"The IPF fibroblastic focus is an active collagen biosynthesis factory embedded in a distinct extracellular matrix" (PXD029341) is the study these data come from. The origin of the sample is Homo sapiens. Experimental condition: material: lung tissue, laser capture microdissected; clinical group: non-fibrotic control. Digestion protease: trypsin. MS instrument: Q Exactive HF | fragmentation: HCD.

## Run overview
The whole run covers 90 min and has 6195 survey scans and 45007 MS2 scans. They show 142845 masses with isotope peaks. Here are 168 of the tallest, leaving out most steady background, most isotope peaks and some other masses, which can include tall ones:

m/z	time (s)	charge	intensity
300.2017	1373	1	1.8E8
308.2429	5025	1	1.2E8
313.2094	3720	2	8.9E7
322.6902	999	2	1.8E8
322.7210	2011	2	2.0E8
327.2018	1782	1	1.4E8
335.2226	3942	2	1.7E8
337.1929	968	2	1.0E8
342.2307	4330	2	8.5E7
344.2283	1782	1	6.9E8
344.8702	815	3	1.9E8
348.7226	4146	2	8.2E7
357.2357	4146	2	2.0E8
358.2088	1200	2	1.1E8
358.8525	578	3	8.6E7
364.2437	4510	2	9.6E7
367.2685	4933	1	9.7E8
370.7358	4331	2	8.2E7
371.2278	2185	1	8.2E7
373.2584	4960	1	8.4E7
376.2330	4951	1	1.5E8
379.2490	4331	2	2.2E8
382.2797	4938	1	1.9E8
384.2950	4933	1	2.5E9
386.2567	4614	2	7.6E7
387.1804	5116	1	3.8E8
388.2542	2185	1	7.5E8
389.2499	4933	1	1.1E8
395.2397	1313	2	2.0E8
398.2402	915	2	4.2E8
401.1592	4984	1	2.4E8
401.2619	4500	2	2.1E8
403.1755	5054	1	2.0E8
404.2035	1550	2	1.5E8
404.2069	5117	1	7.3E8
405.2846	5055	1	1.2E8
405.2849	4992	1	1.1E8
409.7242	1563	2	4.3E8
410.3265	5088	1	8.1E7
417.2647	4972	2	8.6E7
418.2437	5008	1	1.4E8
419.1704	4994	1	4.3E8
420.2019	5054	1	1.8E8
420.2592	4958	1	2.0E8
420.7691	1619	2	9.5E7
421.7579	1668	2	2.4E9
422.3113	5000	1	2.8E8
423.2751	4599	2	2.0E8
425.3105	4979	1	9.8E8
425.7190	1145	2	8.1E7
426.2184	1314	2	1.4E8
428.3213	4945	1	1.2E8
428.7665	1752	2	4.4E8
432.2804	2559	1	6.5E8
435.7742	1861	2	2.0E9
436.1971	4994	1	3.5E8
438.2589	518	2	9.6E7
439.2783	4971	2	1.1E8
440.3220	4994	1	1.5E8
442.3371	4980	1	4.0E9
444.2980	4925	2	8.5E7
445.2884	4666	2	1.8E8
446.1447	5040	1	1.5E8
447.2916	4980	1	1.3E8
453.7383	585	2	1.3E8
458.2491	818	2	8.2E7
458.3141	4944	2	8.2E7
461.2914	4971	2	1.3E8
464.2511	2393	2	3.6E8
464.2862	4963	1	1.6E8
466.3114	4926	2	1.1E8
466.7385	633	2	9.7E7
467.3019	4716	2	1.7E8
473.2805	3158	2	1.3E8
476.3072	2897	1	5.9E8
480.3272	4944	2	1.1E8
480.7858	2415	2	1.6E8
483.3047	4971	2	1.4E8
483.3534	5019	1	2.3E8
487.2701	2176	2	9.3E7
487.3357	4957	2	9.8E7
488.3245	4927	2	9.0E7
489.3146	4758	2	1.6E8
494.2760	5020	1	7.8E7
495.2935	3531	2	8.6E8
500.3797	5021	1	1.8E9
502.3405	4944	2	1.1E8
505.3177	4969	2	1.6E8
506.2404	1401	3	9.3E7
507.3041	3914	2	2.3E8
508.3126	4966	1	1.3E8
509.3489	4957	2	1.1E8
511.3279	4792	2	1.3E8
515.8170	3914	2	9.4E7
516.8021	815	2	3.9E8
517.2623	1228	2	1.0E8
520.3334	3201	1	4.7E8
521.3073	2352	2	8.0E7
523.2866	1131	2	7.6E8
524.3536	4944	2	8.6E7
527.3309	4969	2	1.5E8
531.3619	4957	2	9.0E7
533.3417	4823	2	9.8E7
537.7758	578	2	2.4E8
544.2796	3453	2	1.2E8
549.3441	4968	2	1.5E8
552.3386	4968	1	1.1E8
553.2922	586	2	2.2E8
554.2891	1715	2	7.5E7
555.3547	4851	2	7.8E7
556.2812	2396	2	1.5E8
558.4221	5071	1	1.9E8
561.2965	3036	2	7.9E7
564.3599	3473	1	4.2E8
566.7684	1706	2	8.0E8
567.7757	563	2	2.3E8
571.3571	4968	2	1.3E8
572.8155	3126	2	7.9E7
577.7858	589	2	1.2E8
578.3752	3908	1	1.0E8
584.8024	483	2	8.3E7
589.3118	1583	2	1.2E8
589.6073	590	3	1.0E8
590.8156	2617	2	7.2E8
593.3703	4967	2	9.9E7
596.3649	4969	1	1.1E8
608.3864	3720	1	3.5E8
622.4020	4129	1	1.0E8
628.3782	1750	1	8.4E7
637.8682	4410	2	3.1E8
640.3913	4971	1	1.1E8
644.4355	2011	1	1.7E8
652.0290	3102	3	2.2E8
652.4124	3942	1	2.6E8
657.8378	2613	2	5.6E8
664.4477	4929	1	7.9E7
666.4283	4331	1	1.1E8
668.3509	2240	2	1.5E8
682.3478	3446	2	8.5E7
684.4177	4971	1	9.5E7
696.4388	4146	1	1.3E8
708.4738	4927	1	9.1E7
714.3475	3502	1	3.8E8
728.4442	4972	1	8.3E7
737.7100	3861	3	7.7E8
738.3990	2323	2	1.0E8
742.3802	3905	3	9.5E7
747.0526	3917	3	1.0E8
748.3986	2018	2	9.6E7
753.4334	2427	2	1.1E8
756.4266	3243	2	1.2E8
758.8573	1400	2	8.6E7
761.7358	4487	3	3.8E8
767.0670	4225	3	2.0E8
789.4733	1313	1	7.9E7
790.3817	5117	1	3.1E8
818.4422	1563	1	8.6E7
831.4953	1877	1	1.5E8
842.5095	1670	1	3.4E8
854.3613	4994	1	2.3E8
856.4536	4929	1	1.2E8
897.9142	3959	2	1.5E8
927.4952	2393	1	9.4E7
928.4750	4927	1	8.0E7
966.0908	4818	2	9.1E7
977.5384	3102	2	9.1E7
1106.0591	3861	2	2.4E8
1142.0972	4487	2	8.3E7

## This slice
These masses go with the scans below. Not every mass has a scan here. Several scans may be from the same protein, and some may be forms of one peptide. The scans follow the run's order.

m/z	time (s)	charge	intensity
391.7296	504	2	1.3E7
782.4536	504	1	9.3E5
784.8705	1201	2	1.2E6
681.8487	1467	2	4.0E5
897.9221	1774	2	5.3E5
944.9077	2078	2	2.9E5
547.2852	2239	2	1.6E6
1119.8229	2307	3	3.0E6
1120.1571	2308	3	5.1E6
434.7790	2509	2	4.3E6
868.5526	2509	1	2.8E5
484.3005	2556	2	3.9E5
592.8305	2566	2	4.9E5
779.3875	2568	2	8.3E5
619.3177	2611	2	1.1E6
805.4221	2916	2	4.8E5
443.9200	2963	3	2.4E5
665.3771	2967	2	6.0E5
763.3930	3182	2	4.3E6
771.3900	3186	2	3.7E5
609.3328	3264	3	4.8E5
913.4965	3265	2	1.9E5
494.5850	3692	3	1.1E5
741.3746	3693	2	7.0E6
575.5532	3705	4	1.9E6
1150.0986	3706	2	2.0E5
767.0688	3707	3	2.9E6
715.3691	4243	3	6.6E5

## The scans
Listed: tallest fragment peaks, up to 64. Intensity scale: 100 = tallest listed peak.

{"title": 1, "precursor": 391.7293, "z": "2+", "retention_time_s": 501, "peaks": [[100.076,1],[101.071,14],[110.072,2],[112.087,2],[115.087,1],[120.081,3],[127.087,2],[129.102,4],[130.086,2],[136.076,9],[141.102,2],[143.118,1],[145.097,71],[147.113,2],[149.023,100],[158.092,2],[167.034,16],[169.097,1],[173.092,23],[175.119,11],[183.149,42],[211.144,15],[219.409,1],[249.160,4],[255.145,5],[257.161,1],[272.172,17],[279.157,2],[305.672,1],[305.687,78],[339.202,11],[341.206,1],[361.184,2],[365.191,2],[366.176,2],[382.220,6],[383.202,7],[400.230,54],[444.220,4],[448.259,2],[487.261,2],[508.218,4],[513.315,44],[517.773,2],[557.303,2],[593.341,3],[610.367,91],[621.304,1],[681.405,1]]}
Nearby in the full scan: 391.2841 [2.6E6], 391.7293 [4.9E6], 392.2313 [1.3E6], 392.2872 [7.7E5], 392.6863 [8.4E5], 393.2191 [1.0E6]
Fragment matches:
imm. Q	101.071
imm. R-NH3	112.087
int AP-CO	141.102
a2	145.097
y1-NH3	158.092
int AP	169.097
b2	173.092
y1	175.119
int PI-CO	183.149
int PI	211.144
y2-NH3	255.145
y4²⁺	257.161
y2	272.172
y5²⁺	305.687
int PIQ	339.202
y6²⁺	341.206
y3-H2O	382.220
y3-NH3	383.202
y3	400.230
y4	513.315
y5-NH3	593.341
y5	610.367
y6	681.405
What it could be:
#1 TAPIQPR: 99%

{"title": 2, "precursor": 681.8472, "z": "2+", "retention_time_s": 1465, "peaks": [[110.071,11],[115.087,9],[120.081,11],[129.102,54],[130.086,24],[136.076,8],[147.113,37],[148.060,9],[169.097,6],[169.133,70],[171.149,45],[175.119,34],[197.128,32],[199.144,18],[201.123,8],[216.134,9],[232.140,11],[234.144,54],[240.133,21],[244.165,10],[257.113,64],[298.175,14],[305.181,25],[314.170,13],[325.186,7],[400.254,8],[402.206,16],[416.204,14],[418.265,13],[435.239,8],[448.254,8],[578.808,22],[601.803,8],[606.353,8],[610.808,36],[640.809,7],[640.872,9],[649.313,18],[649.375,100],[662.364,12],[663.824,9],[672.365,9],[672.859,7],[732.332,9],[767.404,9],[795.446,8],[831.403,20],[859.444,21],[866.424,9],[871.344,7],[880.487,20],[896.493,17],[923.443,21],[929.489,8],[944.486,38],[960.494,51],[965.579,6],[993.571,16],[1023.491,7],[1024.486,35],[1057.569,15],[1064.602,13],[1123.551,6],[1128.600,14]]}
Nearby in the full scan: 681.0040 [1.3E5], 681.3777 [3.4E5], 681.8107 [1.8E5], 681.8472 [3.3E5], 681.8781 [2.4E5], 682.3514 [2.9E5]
Fragment matches:
a2	115.087
y1	175.119
b3	240.133
y3	435.239
y12-CH4SO²⁺	578.808
y12-H2O²⁺	601.803
y12²⁺	610.808
y6	662.364
y9-CH4SO	859.444
y8	866.424
y9	923.443
y10-CH4SO	960.494
y10	1024.486
y11	1123.551
What it could be:
#1 AAPVTGGM(ox)GAVLM(ox)R: 99%

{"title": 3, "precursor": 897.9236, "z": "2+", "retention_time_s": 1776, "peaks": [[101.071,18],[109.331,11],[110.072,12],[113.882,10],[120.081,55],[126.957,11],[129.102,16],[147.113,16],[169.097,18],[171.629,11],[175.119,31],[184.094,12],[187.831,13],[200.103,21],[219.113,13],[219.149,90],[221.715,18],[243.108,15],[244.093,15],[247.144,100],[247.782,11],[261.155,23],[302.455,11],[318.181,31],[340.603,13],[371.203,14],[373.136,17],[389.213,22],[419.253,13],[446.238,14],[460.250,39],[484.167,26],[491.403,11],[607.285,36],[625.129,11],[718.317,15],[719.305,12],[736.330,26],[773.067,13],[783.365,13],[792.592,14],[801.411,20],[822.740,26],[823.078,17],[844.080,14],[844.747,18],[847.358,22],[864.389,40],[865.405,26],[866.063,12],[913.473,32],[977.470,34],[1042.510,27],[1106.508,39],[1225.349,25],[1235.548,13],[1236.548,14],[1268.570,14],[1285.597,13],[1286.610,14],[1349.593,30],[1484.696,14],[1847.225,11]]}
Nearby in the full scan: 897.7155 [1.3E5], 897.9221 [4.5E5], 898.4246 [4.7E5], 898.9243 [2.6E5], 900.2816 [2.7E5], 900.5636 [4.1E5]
Fragment matches:
imm. Q	101.071
imm. F	120.081
y1-H2O	129.102
y1	147.113
int AQ	200.103
int FA	219.113
a2	219.149
int QN	243.108
int NE	244.093
b2	247.144
y2	261.155
b3	318.181
y3-H2O	371.203
int NEE	373.136
y3	389.213
b4	446.238
y4	460.250
y5	607.285
y6-H2O	718.317
y6-NH3	719.305
y6	736.330
y7-NH3	847.358
y7	864.389
y8-CH4SO	913.473
y8	977.470
y9-CH4SO	1042.510
y9	1106.508
y10	1235.548
y10 M+1	1236.548
y11-CH4SO	1285.597
y11-CH4SO M+1	1286.610
y11	1349.593
y13-CH4SO	1484.696
What it could be:
#1 VFAQNEEIQEM(ox)AQNK: 99%

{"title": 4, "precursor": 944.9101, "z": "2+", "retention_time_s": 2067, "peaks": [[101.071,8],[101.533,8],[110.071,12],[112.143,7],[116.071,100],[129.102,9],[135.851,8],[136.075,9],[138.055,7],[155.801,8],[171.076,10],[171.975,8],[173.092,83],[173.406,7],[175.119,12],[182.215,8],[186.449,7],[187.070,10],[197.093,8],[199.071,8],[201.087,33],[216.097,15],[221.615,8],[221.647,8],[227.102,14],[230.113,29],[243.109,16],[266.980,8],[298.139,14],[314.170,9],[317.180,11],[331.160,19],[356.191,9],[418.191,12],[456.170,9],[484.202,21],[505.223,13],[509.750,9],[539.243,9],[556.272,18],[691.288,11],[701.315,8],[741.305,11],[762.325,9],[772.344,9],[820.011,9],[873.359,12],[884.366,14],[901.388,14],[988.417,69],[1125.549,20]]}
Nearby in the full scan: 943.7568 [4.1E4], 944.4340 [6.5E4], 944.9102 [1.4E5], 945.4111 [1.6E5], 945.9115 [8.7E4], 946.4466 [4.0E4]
Fragment matches:
imm. Q	101.071
y1	116.071
y2	173.092
int GE	187.070
b2	201.087
int QS	216.097
int EP	227.102
y3	230.113
int NQ	243.109
int PEA	298.139
b3	314.170
y4	331.160
int LNQ	356.191
y5	418.191
int PEAGE	484.202
y6	505.223
b5-NH3	539.243
b5	556.272
y8	691.288
y9	762.325
b7	772.344
y10-H2O	873.359
b8-NH3	884.366
b8	901.388
y11	988.417
What it could be:
#1 AELNQSEEPEAGESSTGGP: 99%

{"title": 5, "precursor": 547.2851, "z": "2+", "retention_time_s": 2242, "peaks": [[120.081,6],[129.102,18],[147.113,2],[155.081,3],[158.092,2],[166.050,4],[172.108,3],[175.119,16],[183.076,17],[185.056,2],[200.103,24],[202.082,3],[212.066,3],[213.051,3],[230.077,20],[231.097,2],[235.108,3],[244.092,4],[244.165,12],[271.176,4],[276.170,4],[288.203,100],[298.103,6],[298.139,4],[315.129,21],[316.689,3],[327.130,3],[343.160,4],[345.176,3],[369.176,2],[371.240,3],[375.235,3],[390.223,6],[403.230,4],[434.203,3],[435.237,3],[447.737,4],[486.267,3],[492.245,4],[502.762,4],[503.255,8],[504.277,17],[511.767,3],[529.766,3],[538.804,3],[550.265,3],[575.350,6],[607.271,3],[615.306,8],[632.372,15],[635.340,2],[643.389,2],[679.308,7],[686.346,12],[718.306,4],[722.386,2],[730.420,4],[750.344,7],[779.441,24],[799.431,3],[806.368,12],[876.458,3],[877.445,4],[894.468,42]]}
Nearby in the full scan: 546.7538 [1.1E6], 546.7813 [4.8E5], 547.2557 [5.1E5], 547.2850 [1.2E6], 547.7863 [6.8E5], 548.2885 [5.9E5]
Fragment matches: none made
What it could be: unknown
Part of the spectrum fits: DNLAEDIM(ox)R (2+), giving y1 175.119, b2 230.077, b3 343.160, y3 435.237, y4 550.265, y5 679.308, y6 750.344

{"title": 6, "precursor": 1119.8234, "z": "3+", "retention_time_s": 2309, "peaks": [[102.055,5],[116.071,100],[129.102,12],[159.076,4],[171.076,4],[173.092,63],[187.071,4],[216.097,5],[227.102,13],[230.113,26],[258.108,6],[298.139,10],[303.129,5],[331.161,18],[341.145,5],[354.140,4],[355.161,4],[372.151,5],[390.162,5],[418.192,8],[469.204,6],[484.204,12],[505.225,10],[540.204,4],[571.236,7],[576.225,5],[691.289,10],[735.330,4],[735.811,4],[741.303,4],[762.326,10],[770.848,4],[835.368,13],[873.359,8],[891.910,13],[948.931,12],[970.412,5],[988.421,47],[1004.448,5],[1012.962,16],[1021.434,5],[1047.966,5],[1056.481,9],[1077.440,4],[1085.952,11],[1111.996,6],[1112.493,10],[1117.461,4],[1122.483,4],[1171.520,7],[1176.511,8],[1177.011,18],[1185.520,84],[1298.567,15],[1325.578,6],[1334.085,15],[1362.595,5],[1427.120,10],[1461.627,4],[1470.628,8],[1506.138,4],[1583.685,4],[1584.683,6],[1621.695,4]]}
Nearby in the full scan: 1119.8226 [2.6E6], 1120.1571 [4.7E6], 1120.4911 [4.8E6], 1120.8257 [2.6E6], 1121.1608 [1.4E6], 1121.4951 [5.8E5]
Compared with scan 4, the neutral mass is about 1468.64 Da heavier. The peaks in common include that scan's y2, y3, y4, y5, y6, y8, y9 and y11.
Fragment matches:
imm. E	102.055
y1	116.071
int TG	159.076
y2	173.092
int GE	187.071
int QS	216.097
int PE	227.102
y3	230.113
int QE	258.108
int APE	298.139
int STGG	303.129
y4	331.161
int PEN	341.145
int ENQ-H2O	354.140
int PEAG	355.161
int ENQ	372.151
y5	418.192
int PENQ	469.204
int PEAGE	484.204
y6	505.225
int PEAGES	571.236
y8	691.289
b12²⁺	735.330
y9	762.326
b13²⁺	770.848
b14²⁺	835.368
y10-H2O	873.359
b15²⁺	891.910
b16²⁺	948.931
y11-H2O	970.412
y11	988.421
b17-NH3²⁺	1004.448
b17²⁺	1012.962
b18-NH3²⁺	1047.966
b18²⁺	1056.481
b19-H2O²⁺	1111.996
b19-NH3²⁺	1112.493
y12	1117.461
b20-H2O²⁺	1176.511
b20-NH3²⁺	1177.011
b20²⁺	1185.520
b22²⁺	1298.567
b23-NH3²⁺	1325.578
b23²⁺	1334.085
b24²⁺	1362.595
b25²⁺	1427.120
b26-H2O²⁺	1461.627
b26²⁺	1470.628
b29-NH3²⁺	1584.683
b30²⁺	1621.695
What it could be:
#1 KAPENQEEEEERAELNQSEEPEAGESSTGGP: 99%

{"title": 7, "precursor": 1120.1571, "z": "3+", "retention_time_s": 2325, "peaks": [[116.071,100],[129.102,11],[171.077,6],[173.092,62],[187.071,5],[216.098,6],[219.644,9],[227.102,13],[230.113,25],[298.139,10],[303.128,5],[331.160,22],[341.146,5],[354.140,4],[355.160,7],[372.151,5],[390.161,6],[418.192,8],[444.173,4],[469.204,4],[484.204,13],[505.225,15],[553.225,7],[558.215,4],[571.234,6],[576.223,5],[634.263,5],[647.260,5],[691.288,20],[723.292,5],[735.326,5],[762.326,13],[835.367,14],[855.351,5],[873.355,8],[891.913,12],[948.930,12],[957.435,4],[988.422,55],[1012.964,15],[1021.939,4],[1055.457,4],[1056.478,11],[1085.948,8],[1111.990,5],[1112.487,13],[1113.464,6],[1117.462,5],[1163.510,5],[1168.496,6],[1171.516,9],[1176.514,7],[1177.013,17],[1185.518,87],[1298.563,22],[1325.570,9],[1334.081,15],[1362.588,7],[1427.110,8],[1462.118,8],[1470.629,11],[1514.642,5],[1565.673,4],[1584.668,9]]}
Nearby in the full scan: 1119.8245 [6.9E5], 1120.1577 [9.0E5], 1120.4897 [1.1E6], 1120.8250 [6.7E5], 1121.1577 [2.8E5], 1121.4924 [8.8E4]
Fragment matches:
y1	116.071
y2	173.092
int GE	187.071
int QS	216.098
int PE	227.102
y3	230.113
int APE	298.139
int STGG	303.128
y4	331.160
int PEN	341.146
int ENQ-H2O	354.140
int PEAG	355.160
int ENQ	372.151
y5	418.192
int PENQ	469.204
int PEAGE	484.204
y6	505.225
int PEAGES	571.234
y7	634.263
y8	691.288
b12²⁺	735.326
y9	762.326
b14²⁺	835.367
y10-H2O	873.355
b15²⁺	891.913
b16²⁺	948.930
y11	988.422
b17²⁺	1012.964
b9	1055.457
b18²⁺	1056.478
b19-H2O²⁺	1111.990
b19-NH3²⁺	1112.487
y12	1117.462
b20-H2O²⁺	1176.514
b20-NH3²⁺	1177.013
b20²⁺	1185.518
b22²⁺	1298.563
b23-NH3²⁺	1325.570
b23²⁺	1334.081
b24²⁺	1362.588
b25²⁺	1427.110
b26-NH3²⁺	1462.118
b26²⁺	1470.629
b29-NH3²⁺	1584.668
What it could be:
#1 KAPENQEEEEERAELNQSEEPEAGESSTGGP at M+1: 99%

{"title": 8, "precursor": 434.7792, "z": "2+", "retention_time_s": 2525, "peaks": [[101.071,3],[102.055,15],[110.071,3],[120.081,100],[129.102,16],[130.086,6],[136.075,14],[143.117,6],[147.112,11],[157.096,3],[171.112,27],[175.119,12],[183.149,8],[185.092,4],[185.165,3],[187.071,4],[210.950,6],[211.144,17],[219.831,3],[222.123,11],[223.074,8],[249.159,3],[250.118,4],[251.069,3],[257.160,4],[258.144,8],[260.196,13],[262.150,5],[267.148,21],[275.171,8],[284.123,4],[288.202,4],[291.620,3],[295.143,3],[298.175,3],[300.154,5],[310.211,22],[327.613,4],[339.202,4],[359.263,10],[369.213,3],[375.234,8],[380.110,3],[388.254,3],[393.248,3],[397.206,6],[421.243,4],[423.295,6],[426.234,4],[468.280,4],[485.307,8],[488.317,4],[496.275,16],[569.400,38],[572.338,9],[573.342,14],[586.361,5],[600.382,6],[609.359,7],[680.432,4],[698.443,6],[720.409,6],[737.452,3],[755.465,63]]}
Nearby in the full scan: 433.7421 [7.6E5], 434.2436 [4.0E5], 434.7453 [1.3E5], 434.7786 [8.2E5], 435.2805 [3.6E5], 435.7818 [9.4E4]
Fragment matches:
imm. E	102.055
y1-H2O	129.102
y1-NH3	130.086
a2	143.117
y1	147.112
b2	171.112
y2	260.196
int GEP	284.123
b3	300.154
int PLV	310.211
y3	359.263
a4	369.213
b4	397.206
int PLVL	423.295
y5	569.400
b6	609.359
y6-H2O	680.432
y6	698.443
y7-H2O	737.452
y7	755.465
What it could be:
#1 IGEPLVLK: 99%

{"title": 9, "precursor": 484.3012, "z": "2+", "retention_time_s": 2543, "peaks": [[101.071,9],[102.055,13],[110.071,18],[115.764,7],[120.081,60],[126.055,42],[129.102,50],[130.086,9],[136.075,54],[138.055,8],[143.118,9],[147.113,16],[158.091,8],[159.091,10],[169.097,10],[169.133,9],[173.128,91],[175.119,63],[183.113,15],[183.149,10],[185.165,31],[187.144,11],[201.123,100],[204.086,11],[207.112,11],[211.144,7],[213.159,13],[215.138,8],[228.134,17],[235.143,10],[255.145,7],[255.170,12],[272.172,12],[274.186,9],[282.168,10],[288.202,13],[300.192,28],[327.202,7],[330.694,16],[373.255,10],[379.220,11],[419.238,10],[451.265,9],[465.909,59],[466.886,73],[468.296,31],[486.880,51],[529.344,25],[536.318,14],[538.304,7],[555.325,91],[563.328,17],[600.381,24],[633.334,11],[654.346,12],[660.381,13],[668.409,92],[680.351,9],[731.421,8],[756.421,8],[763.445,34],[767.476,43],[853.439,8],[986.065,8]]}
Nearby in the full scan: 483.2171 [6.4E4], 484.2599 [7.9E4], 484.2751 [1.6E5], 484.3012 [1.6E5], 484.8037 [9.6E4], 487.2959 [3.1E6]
Fragment matches:
y1-NH3	158.091
a2	173.128
y1	175.119
b2-H2O	183.113
b2	201.123
y2	274.186
b3	300.192
y4-NH3	451.265
y4	468.296
y5-NH3	538.304
y5	555.325
y6	668.409
y7	767.476
What it could be:
#1 SLVISPPVR: 99%

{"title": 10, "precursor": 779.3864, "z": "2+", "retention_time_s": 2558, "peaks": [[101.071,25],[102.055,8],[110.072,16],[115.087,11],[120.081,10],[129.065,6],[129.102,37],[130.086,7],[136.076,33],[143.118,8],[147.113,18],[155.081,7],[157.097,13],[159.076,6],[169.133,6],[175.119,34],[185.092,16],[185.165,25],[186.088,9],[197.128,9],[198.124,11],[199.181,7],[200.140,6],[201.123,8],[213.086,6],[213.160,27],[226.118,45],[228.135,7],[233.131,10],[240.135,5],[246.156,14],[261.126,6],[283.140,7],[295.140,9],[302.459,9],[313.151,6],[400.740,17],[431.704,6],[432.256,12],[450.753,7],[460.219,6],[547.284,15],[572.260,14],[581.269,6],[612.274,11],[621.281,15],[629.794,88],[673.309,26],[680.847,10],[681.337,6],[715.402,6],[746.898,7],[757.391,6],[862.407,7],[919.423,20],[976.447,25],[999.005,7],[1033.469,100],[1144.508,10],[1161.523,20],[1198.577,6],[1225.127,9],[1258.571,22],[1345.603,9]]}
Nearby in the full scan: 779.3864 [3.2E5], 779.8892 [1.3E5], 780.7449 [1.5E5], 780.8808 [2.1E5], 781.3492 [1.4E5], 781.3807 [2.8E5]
Fragment matches:
imm. Q	101.071
int GP	155.081
int SP-CO	157.097
y1	175.119
int SP	185.092
a2	185.165
int QG	186.088
int PQ-CO	198.124
int LS	201.123
b2	213.160
int PQ	226.118
y2	246.156
int PQG	283.140
int SPQ-H2O	295.140
int SPQ	313.151
y7²⁺	431.704
y4	432.256
y8²⁺	460.219
y5	547.284
y11-H2O²⁺	572.260
y11²⁺	581.269
y12-NH3²⁺	621.281
y12²⁺	629.794
y13²⁺	673.309
y7	862.407
y8	919.423
y9	976.447
y10	1033.469
y11-NH3	1144.508
y11	1161.523
y12	1258.571
y13	1345.603
What it could be:
#1 VLSPQGGGPW(diox)DSVAR: 90%

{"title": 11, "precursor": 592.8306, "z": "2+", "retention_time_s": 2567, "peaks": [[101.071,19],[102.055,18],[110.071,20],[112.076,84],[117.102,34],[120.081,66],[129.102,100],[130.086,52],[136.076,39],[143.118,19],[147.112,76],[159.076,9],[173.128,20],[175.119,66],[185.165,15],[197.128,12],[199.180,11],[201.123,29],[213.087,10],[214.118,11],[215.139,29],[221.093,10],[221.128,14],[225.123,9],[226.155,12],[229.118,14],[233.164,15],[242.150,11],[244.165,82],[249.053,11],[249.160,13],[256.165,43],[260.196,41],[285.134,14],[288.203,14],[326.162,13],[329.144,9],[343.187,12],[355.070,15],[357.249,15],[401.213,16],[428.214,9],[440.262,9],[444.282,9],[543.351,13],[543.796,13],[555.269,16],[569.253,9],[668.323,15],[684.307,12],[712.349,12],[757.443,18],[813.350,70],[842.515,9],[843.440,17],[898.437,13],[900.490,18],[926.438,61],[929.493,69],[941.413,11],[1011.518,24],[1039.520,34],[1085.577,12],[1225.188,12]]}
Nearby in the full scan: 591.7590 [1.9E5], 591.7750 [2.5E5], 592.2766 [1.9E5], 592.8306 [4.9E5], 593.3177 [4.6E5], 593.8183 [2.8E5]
Fragment matches:
y1-H2O	129.102
y1-NH3	130.086
y1	147.112
y2-H2O	226.155
y2	244.165
b2	256.165
int K(fo)GD	329.144
y3	357.249
b4	428.214
y4	444.282
y5	543.351
y7	757.443
y9	929.493
y10	1085.577
What it could be:
#1 VK(fo)GDVDVSLPK: 90%

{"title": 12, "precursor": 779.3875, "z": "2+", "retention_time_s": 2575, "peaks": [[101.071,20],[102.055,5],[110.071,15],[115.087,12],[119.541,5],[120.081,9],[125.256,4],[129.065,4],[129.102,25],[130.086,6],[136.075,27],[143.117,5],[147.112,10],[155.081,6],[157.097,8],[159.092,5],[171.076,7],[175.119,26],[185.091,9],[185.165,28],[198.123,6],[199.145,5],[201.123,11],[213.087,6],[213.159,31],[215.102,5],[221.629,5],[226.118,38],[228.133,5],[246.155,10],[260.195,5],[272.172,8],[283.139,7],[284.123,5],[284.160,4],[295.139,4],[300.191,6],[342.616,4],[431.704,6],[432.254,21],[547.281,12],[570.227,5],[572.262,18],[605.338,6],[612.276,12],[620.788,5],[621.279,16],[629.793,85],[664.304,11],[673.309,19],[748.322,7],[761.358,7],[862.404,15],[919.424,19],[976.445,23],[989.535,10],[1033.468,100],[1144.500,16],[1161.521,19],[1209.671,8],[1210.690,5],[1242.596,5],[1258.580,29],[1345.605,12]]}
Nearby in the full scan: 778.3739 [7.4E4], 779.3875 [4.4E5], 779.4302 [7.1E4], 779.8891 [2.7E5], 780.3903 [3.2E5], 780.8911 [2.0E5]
Same precursor as scan 10 and at about the same time. The peaks in common include scan 10's y8, y9, y10, y11, y12, y12²⁺, y13 and y13²⁺.
Fragment matches:
imm. Q	101.071
int GP	155.081
int SP-CO	157.097
imm. W	159.092
y1	175.119
int SP	185.091
a2	185.165
int PQ-CO	198.123
int LS	201.123
b2	213.159
int PQ	226.118
y2	246.155
int PQG	283.139
b3	300.191
y7²⁺	431.704
y4	432.254
y5	547.281
y11-H2O²⁺	572.262
y12-H2O²⁺	620.788
y12-NH3²⁺	621.279
y12²⁺	629.793
y13-H2O²⁺	664.304
y13²⁺	673.309
y6-NH3	748.322
y7	862.404
y8	919.424
y9	976.445
y10	1033.468
y11-NH3	1144.500
y11	1161.521
y12	1258.580
y13	1345.605
What it could be:
#1 VLSPQGGGPW(diox)DSVAR: 90%

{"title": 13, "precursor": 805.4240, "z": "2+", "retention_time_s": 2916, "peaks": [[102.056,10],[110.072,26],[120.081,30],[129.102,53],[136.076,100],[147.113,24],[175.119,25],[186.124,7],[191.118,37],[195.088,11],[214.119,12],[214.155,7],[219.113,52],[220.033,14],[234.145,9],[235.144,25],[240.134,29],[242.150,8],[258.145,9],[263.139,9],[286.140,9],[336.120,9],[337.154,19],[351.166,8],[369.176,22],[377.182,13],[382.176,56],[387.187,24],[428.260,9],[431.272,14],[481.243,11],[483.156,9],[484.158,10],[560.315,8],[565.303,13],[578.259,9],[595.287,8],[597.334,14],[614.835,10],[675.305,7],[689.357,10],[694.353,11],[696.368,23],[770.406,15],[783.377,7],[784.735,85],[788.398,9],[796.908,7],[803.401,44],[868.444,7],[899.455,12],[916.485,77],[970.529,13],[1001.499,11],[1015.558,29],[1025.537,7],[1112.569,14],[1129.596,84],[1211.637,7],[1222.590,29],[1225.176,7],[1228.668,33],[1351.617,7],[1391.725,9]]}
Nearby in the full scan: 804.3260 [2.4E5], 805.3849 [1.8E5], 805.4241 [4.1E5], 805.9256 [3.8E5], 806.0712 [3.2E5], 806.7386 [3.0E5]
Fragment matches:
imm. E	102.056
imm. F	120.081
y1-H2O	129.102
imm. Y	136.076
y1	147.113
int VN-CO	186.124
a2	191.118
int VN	214.119
b2	219.113
int YV-CO	235.144
int YV	263.139
int YVN	377.182
b3	382.176
y3	431.272
b4	481.243
y4	560.315
y9²⁺	565.303
b5-NH3	578.259
b5	595.287
y10²⁺	614.835
y5	689.357
b6	694.353
y11²⁺	696.368
prec-NH3²⁺	796.908
y6	803.401
y7-NH3	899.455
y7	916.485
y8	1015.558
y9-NH3	1112.569
y9	1129.596
y10-NH3	1211.637
y10	1228.668
y11	1391.725
What it could be:
#1 AFYVNVLNEEQRK: 99%

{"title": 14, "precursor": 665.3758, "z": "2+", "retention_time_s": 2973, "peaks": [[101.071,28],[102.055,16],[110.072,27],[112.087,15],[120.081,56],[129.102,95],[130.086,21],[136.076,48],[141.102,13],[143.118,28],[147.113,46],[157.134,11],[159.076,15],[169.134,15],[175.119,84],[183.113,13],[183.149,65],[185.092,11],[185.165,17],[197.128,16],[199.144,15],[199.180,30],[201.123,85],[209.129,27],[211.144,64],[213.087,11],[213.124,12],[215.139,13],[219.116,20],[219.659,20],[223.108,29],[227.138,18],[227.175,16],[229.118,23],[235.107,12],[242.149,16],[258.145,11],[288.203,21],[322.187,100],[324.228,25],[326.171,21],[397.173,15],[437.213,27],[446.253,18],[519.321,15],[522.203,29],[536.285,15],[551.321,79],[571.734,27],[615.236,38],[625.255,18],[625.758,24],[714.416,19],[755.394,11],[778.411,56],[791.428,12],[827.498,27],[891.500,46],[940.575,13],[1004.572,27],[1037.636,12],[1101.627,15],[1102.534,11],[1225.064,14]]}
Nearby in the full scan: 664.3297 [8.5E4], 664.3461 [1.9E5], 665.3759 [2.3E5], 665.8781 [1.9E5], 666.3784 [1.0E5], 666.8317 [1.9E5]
Fragment matches:
imm. E	102.055
y1-H2O	129.102
y1-NH3	130.086
y1	147.113
a2	201.123
b2	229.118
int LPL	324.228
b3	326.171
y7²⁺	446.253
y9-CH4SO²⁺	519.321
y4	536.285
y9²⁺	551.321
y6-CH4SO	714.416
y6	778.411
y7-CH4SO	827.498
y7	891.500
y8-CH4SO	940.575
y8	1004.572
y9-CH4SO	1037.636
y9	1101.627
What it could be:
#1 DLPLLIENM(ox)KK: 99%

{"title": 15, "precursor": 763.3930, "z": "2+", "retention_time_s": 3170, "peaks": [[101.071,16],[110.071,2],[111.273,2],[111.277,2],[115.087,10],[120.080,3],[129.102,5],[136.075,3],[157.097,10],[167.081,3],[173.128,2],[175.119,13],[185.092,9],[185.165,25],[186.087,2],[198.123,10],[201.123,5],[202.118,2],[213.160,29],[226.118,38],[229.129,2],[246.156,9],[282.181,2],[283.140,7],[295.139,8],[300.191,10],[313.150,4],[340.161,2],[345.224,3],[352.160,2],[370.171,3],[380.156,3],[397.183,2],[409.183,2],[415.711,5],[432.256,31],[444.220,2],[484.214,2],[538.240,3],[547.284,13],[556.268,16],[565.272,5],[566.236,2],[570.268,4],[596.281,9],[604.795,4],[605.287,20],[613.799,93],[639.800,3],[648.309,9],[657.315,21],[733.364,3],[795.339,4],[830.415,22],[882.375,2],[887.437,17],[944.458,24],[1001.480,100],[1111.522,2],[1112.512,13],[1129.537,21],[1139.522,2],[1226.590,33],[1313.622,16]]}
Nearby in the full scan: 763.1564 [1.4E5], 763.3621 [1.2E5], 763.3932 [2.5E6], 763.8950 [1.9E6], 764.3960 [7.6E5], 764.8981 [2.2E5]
Against scan 10, the neutral mass is about 31.99 Da lighter. Shared peaks include scan 10's b2, y1, y2, y4 and y5. Shifted by that mass, divided by the ion's charge: that scan's y7 to 830.415, y7²⁺ to 415.711, y8 to 887.437, y8²⁺ to 444.220, y9 to 944.458.
Fragment matches:
imm. Q	101.071
int SP-CO	157.097
int SP-H2O	167.081
int LS-CO	173.128
y1	175.119
int SP	185.092
a2	185.165
int QG	186.087
int PQ-CO	198.123
int LS	201.123
b2	213.160
int PQ	226.118
y2-NH3	229.129
y2	246.156
b3-H2O	282.181
int PQG	283.140
int SPQ-H2O	295.139
b3	300.191
int SPQ	313.150
int PQGG	340.161
y3	345.224
int SPQG	370.171
int PQGGG	397.183
y7²⁺	415.711
y4	432.256
y8²⁺	444.220
y5	547.284
y11-H2O²⁺	556.268
y11²⁺	565.272
y12-H2O²⁺	604.795
y12-NH3²⁺	605.287
y12²⁺	613.799
y13-H2O²⁺	648.309
y13²⁺	657.315
y6	733.364
y7	830.415
y8	887.437
y9	944.458
y10	1001.480
y11-H2O	1111.522
y11-NH3	1112.512
y11	1129.537
y12	1226.590
y13	1313.622
What it could be:
#1 VLSPQGGGPWDSVAR: 99%

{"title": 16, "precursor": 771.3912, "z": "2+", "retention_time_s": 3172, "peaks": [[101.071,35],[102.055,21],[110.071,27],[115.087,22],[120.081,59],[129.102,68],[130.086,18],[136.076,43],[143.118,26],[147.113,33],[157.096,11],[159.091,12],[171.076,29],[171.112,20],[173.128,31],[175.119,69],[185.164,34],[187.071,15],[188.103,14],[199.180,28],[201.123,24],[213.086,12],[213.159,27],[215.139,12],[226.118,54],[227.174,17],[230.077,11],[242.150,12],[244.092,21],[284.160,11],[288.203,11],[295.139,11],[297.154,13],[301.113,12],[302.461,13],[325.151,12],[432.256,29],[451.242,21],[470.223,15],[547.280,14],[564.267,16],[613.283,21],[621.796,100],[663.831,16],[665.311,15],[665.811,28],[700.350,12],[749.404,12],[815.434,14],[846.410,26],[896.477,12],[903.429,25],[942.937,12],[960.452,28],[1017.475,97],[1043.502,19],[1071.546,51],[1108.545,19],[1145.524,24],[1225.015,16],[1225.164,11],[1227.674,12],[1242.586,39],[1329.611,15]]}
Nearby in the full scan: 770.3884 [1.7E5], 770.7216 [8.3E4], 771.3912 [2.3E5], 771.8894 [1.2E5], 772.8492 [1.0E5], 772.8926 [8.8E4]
Fragment matches:
imm. Q	101.071
imm. W	159.091
y1	175.119
a2	185.164
b2	213.159
y4	432.256
y5	547.280
y11-H2O²⁺	564.267
y12-NH3²⁺	613.283
y12²⁺	621.796
y13²⁺	665.311
y7	846.410
y8	903.429
y9	960.452
y10	1017.475
y11	1145.524
y12	1242.586
y13	1329.611
What it could be:
#1 VLSPQGGGP(ox)WDSVAR: 50%
#2 VLSPQGGGPW(ox)DSVAR: 25%
The fragments leave the site open.

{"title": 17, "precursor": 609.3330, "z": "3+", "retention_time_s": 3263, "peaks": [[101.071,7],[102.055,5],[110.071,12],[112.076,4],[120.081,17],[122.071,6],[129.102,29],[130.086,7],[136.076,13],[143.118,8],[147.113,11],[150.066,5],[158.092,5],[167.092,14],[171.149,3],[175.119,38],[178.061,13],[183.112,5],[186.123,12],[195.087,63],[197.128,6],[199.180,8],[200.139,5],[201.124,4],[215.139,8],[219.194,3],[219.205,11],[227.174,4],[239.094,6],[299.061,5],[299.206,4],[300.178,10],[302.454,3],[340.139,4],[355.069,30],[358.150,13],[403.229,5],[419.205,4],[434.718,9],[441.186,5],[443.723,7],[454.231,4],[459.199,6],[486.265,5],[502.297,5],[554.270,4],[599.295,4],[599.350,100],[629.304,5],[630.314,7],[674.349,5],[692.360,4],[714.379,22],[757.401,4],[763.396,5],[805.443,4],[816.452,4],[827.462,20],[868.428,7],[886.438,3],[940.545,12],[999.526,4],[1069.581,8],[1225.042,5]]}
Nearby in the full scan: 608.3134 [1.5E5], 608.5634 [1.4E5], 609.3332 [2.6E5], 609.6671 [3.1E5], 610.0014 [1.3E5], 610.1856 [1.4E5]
Fragment matches:
imm. E	102.055
imm. H	110.071
imm. Y	136.076
y1-NH3	158.092
a2	167.092
y1	175.119
int GK	186.123
b2	195.087
int PV	197.128
int II-CO	199.180
int TI	215.139
int II	227.174
int IGK	299.206
y5²⁺	300.178
b3-H2O	340.139
b3	358.150
y3	403.229
b8-H2O²⁺	434.718
b4-H2O	441.186
b8²⁺	443.723
b4	459.199
y4	502.297
b5-H2O	554.270
y5	599.350
b6	629.304
y6	714.379
b7	757.401
y14²⁺	816.452
y7	827.462
b8-H2O	868.428
b8	886.438
y8	940.545
b9	999.526
y9	1069.581
What it could be:
#1 GHYTIGKEIIDPVLDR: 99%

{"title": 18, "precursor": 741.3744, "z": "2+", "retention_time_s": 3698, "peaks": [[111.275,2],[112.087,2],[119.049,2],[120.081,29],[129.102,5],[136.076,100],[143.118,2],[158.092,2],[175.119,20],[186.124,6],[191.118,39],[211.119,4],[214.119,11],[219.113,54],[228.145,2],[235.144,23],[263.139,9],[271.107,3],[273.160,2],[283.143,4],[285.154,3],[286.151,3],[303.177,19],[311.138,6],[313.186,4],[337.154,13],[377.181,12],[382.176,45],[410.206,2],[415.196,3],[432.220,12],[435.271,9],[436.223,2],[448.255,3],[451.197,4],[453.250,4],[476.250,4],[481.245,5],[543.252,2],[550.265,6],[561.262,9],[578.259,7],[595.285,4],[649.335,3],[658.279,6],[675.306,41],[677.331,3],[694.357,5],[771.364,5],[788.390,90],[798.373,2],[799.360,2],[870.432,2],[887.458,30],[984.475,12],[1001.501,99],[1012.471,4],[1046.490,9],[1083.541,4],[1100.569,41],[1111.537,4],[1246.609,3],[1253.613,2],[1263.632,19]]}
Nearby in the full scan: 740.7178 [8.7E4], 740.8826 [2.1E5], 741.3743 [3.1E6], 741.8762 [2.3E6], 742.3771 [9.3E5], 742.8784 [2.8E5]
Compared with scan 13, this peptide measures about 128.10 Da lighter. Shared peaks include that scan's b2, b3, b4, b5 and b6. Shifted by that mass: scan 13's y3 to 303.177 (y2 here), y4 to 432.220 (y3 here), y5 to 561.262 (y4 here), y6 to 675.306 (y5 here), y7 to 788.390 (y6 here).
Fragment matches:
imm. R-NH3	112.087
imm. F	120.081
imm. Y	136.076
y1-NH3	158.092
y1	175.119
int VN-CO	186.124
a2	191.118
int VN	214.119
b2	219.113
int YV-CO	235.144
int YV	263.139
int FY-CO	283.143
y2-NH3	286.151
y2	303.177
int FY	311.138
int VNV	313.186
int YVN	377.181
b3	382.176
int FYV	410.206
y3-NH3	415.196
y3	432.220
a4	453.250
int YVNV	476.250
b4	481.245
y4-H2O	543.252
y4	561.262
b5-NH3	578.259
b5	595.285
y5-NH3	658.279
y5	675.306
b6-NH3	677.331
b6	694.357
y6-NH3	771.364
y6	788.390
y7-NH3	870.432
y7	887.458
y8-NH3	984.475
y8	1001.501
y9-NH3	1083.541
y9	1100.569
y10-NH3	1246.609
y10	1263.632
What it could be:
#1 AFYVNVLNEEQR: 99%

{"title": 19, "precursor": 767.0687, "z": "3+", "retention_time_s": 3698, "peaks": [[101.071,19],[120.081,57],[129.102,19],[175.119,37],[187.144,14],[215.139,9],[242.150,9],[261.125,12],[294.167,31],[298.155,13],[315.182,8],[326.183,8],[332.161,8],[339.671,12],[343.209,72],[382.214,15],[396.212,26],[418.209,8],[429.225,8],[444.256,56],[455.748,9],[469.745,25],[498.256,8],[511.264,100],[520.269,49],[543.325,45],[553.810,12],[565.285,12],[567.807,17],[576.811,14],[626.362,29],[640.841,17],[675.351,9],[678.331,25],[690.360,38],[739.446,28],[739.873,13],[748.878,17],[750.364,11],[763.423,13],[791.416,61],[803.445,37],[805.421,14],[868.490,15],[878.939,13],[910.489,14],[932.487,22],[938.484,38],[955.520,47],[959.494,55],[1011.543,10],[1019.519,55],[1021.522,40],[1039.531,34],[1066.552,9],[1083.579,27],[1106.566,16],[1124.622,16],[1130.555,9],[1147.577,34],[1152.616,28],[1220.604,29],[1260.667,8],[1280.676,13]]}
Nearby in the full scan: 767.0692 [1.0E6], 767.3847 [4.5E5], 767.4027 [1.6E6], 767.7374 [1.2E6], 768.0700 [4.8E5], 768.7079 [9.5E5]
Fragment matches:
imm. Q	101.071
imm. F	120.081
y1	175.119
int TL-CO	187.144
int TL	215.139
int LQ	242.150
int LM(ox)	261.125
b2	294.167
y3-NH3	326.183
b6²⁺	339.671
y3	343.209
b7²⁺	396.212
y4	444.256
b8²⁺	469.745
int PETGL	498.256
b9-H2O²⁺	511.264
y5	543.325
y10-H2O²⁺	565.285
b10-H2O²⁺	567.807
b10²⁺	576.811
y6-CH4SO	626.362
b11²⁺	640.841
b12-H2O²⁺	675.351
b6	678.331
y6	690.360
y7-CH4SO	739.446
b13-H2O²⁺	739.873
b13²⁺	748.878
a7	763.423
b7	791.416
y7	803.445
b14²⁺	805.421
y8-CH4SO	868.490
b15²⁺	878.939
a8	910.489
y8	932.487
b8	938.484
y9-CH4SO	955.520
a9	1011.543
y9	1019.519
b9-H2O	1021.522
b9	1039.531
y10-CH4SO	1083.579
a10	1124.622
y10-NH3	1130.555
y10	1147.577
b10	1152.616
y11	1260.667
b11	1280.676
What it could be:
#1 RHPETGLFTLQSELM(ox)VTPAR: 99%

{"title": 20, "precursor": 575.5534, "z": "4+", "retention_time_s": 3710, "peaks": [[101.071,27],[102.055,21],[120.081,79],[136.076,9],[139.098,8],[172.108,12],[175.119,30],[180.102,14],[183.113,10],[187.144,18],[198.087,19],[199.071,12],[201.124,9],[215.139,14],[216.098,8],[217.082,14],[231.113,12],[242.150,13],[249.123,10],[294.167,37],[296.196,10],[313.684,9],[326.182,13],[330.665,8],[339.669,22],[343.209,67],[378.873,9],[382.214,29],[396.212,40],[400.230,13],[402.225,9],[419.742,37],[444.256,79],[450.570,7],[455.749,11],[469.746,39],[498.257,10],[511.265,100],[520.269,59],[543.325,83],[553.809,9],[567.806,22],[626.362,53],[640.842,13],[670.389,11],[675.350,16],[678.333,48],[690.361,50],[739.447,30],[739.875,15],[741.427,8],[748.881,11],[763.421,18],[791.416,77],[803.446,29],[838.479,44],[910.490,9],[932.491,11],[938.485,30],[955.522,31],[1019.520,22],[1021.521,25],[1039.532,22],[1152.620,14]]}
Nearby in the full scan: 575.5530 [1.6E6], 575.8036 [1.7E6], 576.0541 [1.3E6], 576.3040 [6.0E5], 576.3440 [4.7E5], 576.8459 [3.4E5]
The same neutral mass as scan 19, in a different charge state and at about the same time. The peaks in common include that scan's y1, y3, y4, y5, y6, y7, y8 and y9.
Fragment matches:
imm. Q	101.071
imm. E	102.055
imm. F	120.081
y3²⁺	172.108
y1	175.119
int VT-H2O	183.113
int TL-CO	187.144
int QS-H2O	198.087
int SE-H2O	199.071
int VT	201.124
int TL	215.139
int QS	216.098
int SE	217.082
int FT-H2O	231.113
int LQ	242.150
int FT	249.123
b2	294.167
y3-NH3	326.182
b6-H2O²⁺	330.665
b6²⁺	339.669
y3	343.209
b7²⁺	396.212
y7²⁺	402.225
y4	444.256
b8²⁺	469.746
int PETGL	498.257
b9-H2O²⁺	511.265
y5	543.325
b10-H2O²⁺	567.806
y6-CH4SO	626.362
b11²⁺	640.842
b12-H2O²⁺	675.350
b6	678.333
y6	690.361
y7-CH4SO	739.447
b13-H2O²⁺	739.875
b13²⁺	748.881
a7	763.421
b7	791.416
y7	803.446
a8	910.490
y8	932.491
b8	938.485
y9-CH4SO	955.522
y9	1019.520
b9-H2O	1021.521
b9	1039.532
b10	1152.620
What it could be:
#1 RHPETGLFTLQSELM(ox)VTPAR: 99%

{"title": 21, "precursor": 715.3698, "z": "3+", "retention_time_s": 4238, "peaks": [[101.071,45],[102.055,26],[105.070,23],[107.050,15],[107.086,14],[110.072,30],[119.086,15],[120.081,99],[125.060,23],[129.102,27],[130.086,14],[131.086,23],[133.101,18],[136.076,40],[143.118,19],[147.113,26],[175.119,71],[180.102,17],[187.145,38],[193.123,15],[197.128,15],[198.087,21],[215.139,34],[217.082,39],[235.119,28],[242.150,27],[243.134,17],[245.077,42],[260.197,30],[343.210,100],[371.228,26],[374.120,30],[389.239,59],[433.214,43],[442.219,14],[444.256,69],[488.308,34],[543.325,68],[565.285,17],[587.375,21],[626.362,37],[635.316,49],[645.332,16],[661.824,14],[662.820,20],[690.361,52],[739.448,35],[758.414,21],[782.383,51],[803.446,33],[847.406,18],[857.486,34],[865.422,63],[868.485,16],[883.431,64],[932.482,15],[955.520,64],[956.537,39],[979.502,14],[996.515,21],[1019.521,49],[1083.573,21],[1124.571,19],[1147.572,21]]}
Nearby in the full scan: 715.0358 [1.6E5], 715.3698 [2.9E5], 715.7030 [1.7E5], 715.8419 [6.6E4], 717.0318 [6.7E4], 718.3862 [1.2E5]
Fragment matches:
imm. Q	101.071
imm. E	102.055
imm. H	110.072
imm. F	120.081
y1	175.119
int TL-CO	187.145
int TL-H2O	197.128
int TL	215.139
int SE	217.082
b2	235.119
int LQ	242.150
int EL	243.134
y3	343.210
b8-H2O²⁺	433.214
b8²⁺	442.219
y4	444.256
y5	543.325
y10-H2O²⁺	565.285
y6-CH4SO	626.362
b6	635.316
b12-H2O²⁺	661.824
y6	690.361
y7-CH4SO	739.448
b7	782.383
y7	803.446
b8-H2O	865.422
y8-CH4SO	868.485
b8	883.431
y8	932.482
y9-CH4SO	955.520
b9	996.515
y9	1019.521
y10-CH4SO	1083.573
b10	1124.571
y10	1147.572
What it could be:
#1 HPETGLFTLQSELM(ox)VTPAR at M+1: 99%

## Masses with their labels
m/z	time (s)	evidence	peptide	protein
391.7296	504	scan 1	TAPIQPR	AGER
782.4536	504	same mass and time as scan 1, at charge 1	TAPIQPR	AGER
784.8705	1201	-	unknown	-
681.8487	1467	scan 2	AAPVTGGM(ox)GAVLM(ox)R	SON
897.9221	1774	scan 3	VFAQNEEIQEM(ox)AQNK	AGR3
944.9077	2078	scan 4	AELNQSEEPEAGESSTGGP	AGER
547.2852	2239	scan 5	unknown	-
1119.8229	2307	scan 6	KAPENQEEEEERAELNQSEEPEAGESSTGGP	AGER
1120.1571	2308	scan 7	KAPENQEEEEERAELNQSEEPEAGESSTGGP at M+1	AGER
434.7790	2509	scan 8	IGEPLVLK	AGER
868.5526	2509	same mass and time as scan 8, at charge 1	IGEPLVLK	AGER
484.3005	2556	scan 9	SLVISPPVR	BIN2
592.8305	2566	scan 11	VK(fo)GDVDVSLPK	AHNAK
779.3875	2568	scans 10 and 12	VLSPQGGGPW(diox)DSVAR	AGER
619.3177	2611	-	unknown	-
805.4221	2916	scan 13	AFYVNVLNEEQRK	CAT
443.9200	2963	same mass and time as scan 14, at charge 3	DLPLLIENM(ox)KK	AGR3
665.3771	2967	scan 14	DLPLLIENM(ox)KK	AGR3
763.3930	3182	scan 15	VLSPQGGGPWDSVAR	AGER
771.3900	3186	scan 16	VLSPQGGGP(ox)WDSVAR (only a guess)	AGER, if the peptide is right
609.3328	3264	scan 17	GHYTIGKEIIDPVLDR	TUBA4A
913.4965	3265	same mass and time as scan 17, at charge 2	GHYTIGKEIIDPVLDR	TUBA4A
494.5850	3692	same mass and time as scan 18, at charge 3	AFYVNVLNEEQR	CAT
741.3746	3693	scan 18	AFYVNVLNEEQR	CAT
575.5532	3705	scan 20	RHPETGLFTLQSELM(ox)VTPAR	AGER
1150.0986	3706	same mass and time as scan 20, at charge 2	RHPETGLFTLQSELM(ox)VTPAR	AGER
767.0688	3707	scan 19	RHPETGLFTLQSELM(ox)VTPAR	AGER
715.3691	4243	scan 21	HPETGLFTLQSELM(ox)VTPAR at M+1	AGER

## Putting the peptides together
- Scans 1, 4, 6, 7, 8, 10, 12, 15, 19, 20 and 21: 7 peptides of Advanced glycosylation end product-specific receptor (AGER, Q15109). These scans cover residues 30-37, 63-77, 179-198, 222-228 and 374-404 of its 404 residues. Scan 16 may belong here too.
- Scans 3 and 14: 2 peptides of Anterior gradient protein 3 (AGR3, Q8TD06). These scans cover residues 80-94 and 147-157 of its 166 residues.
- Scans 13 and 18: 2 peptides of Catalase (CAT, P04040). These scans cover residues 445-457 of its 527 residues.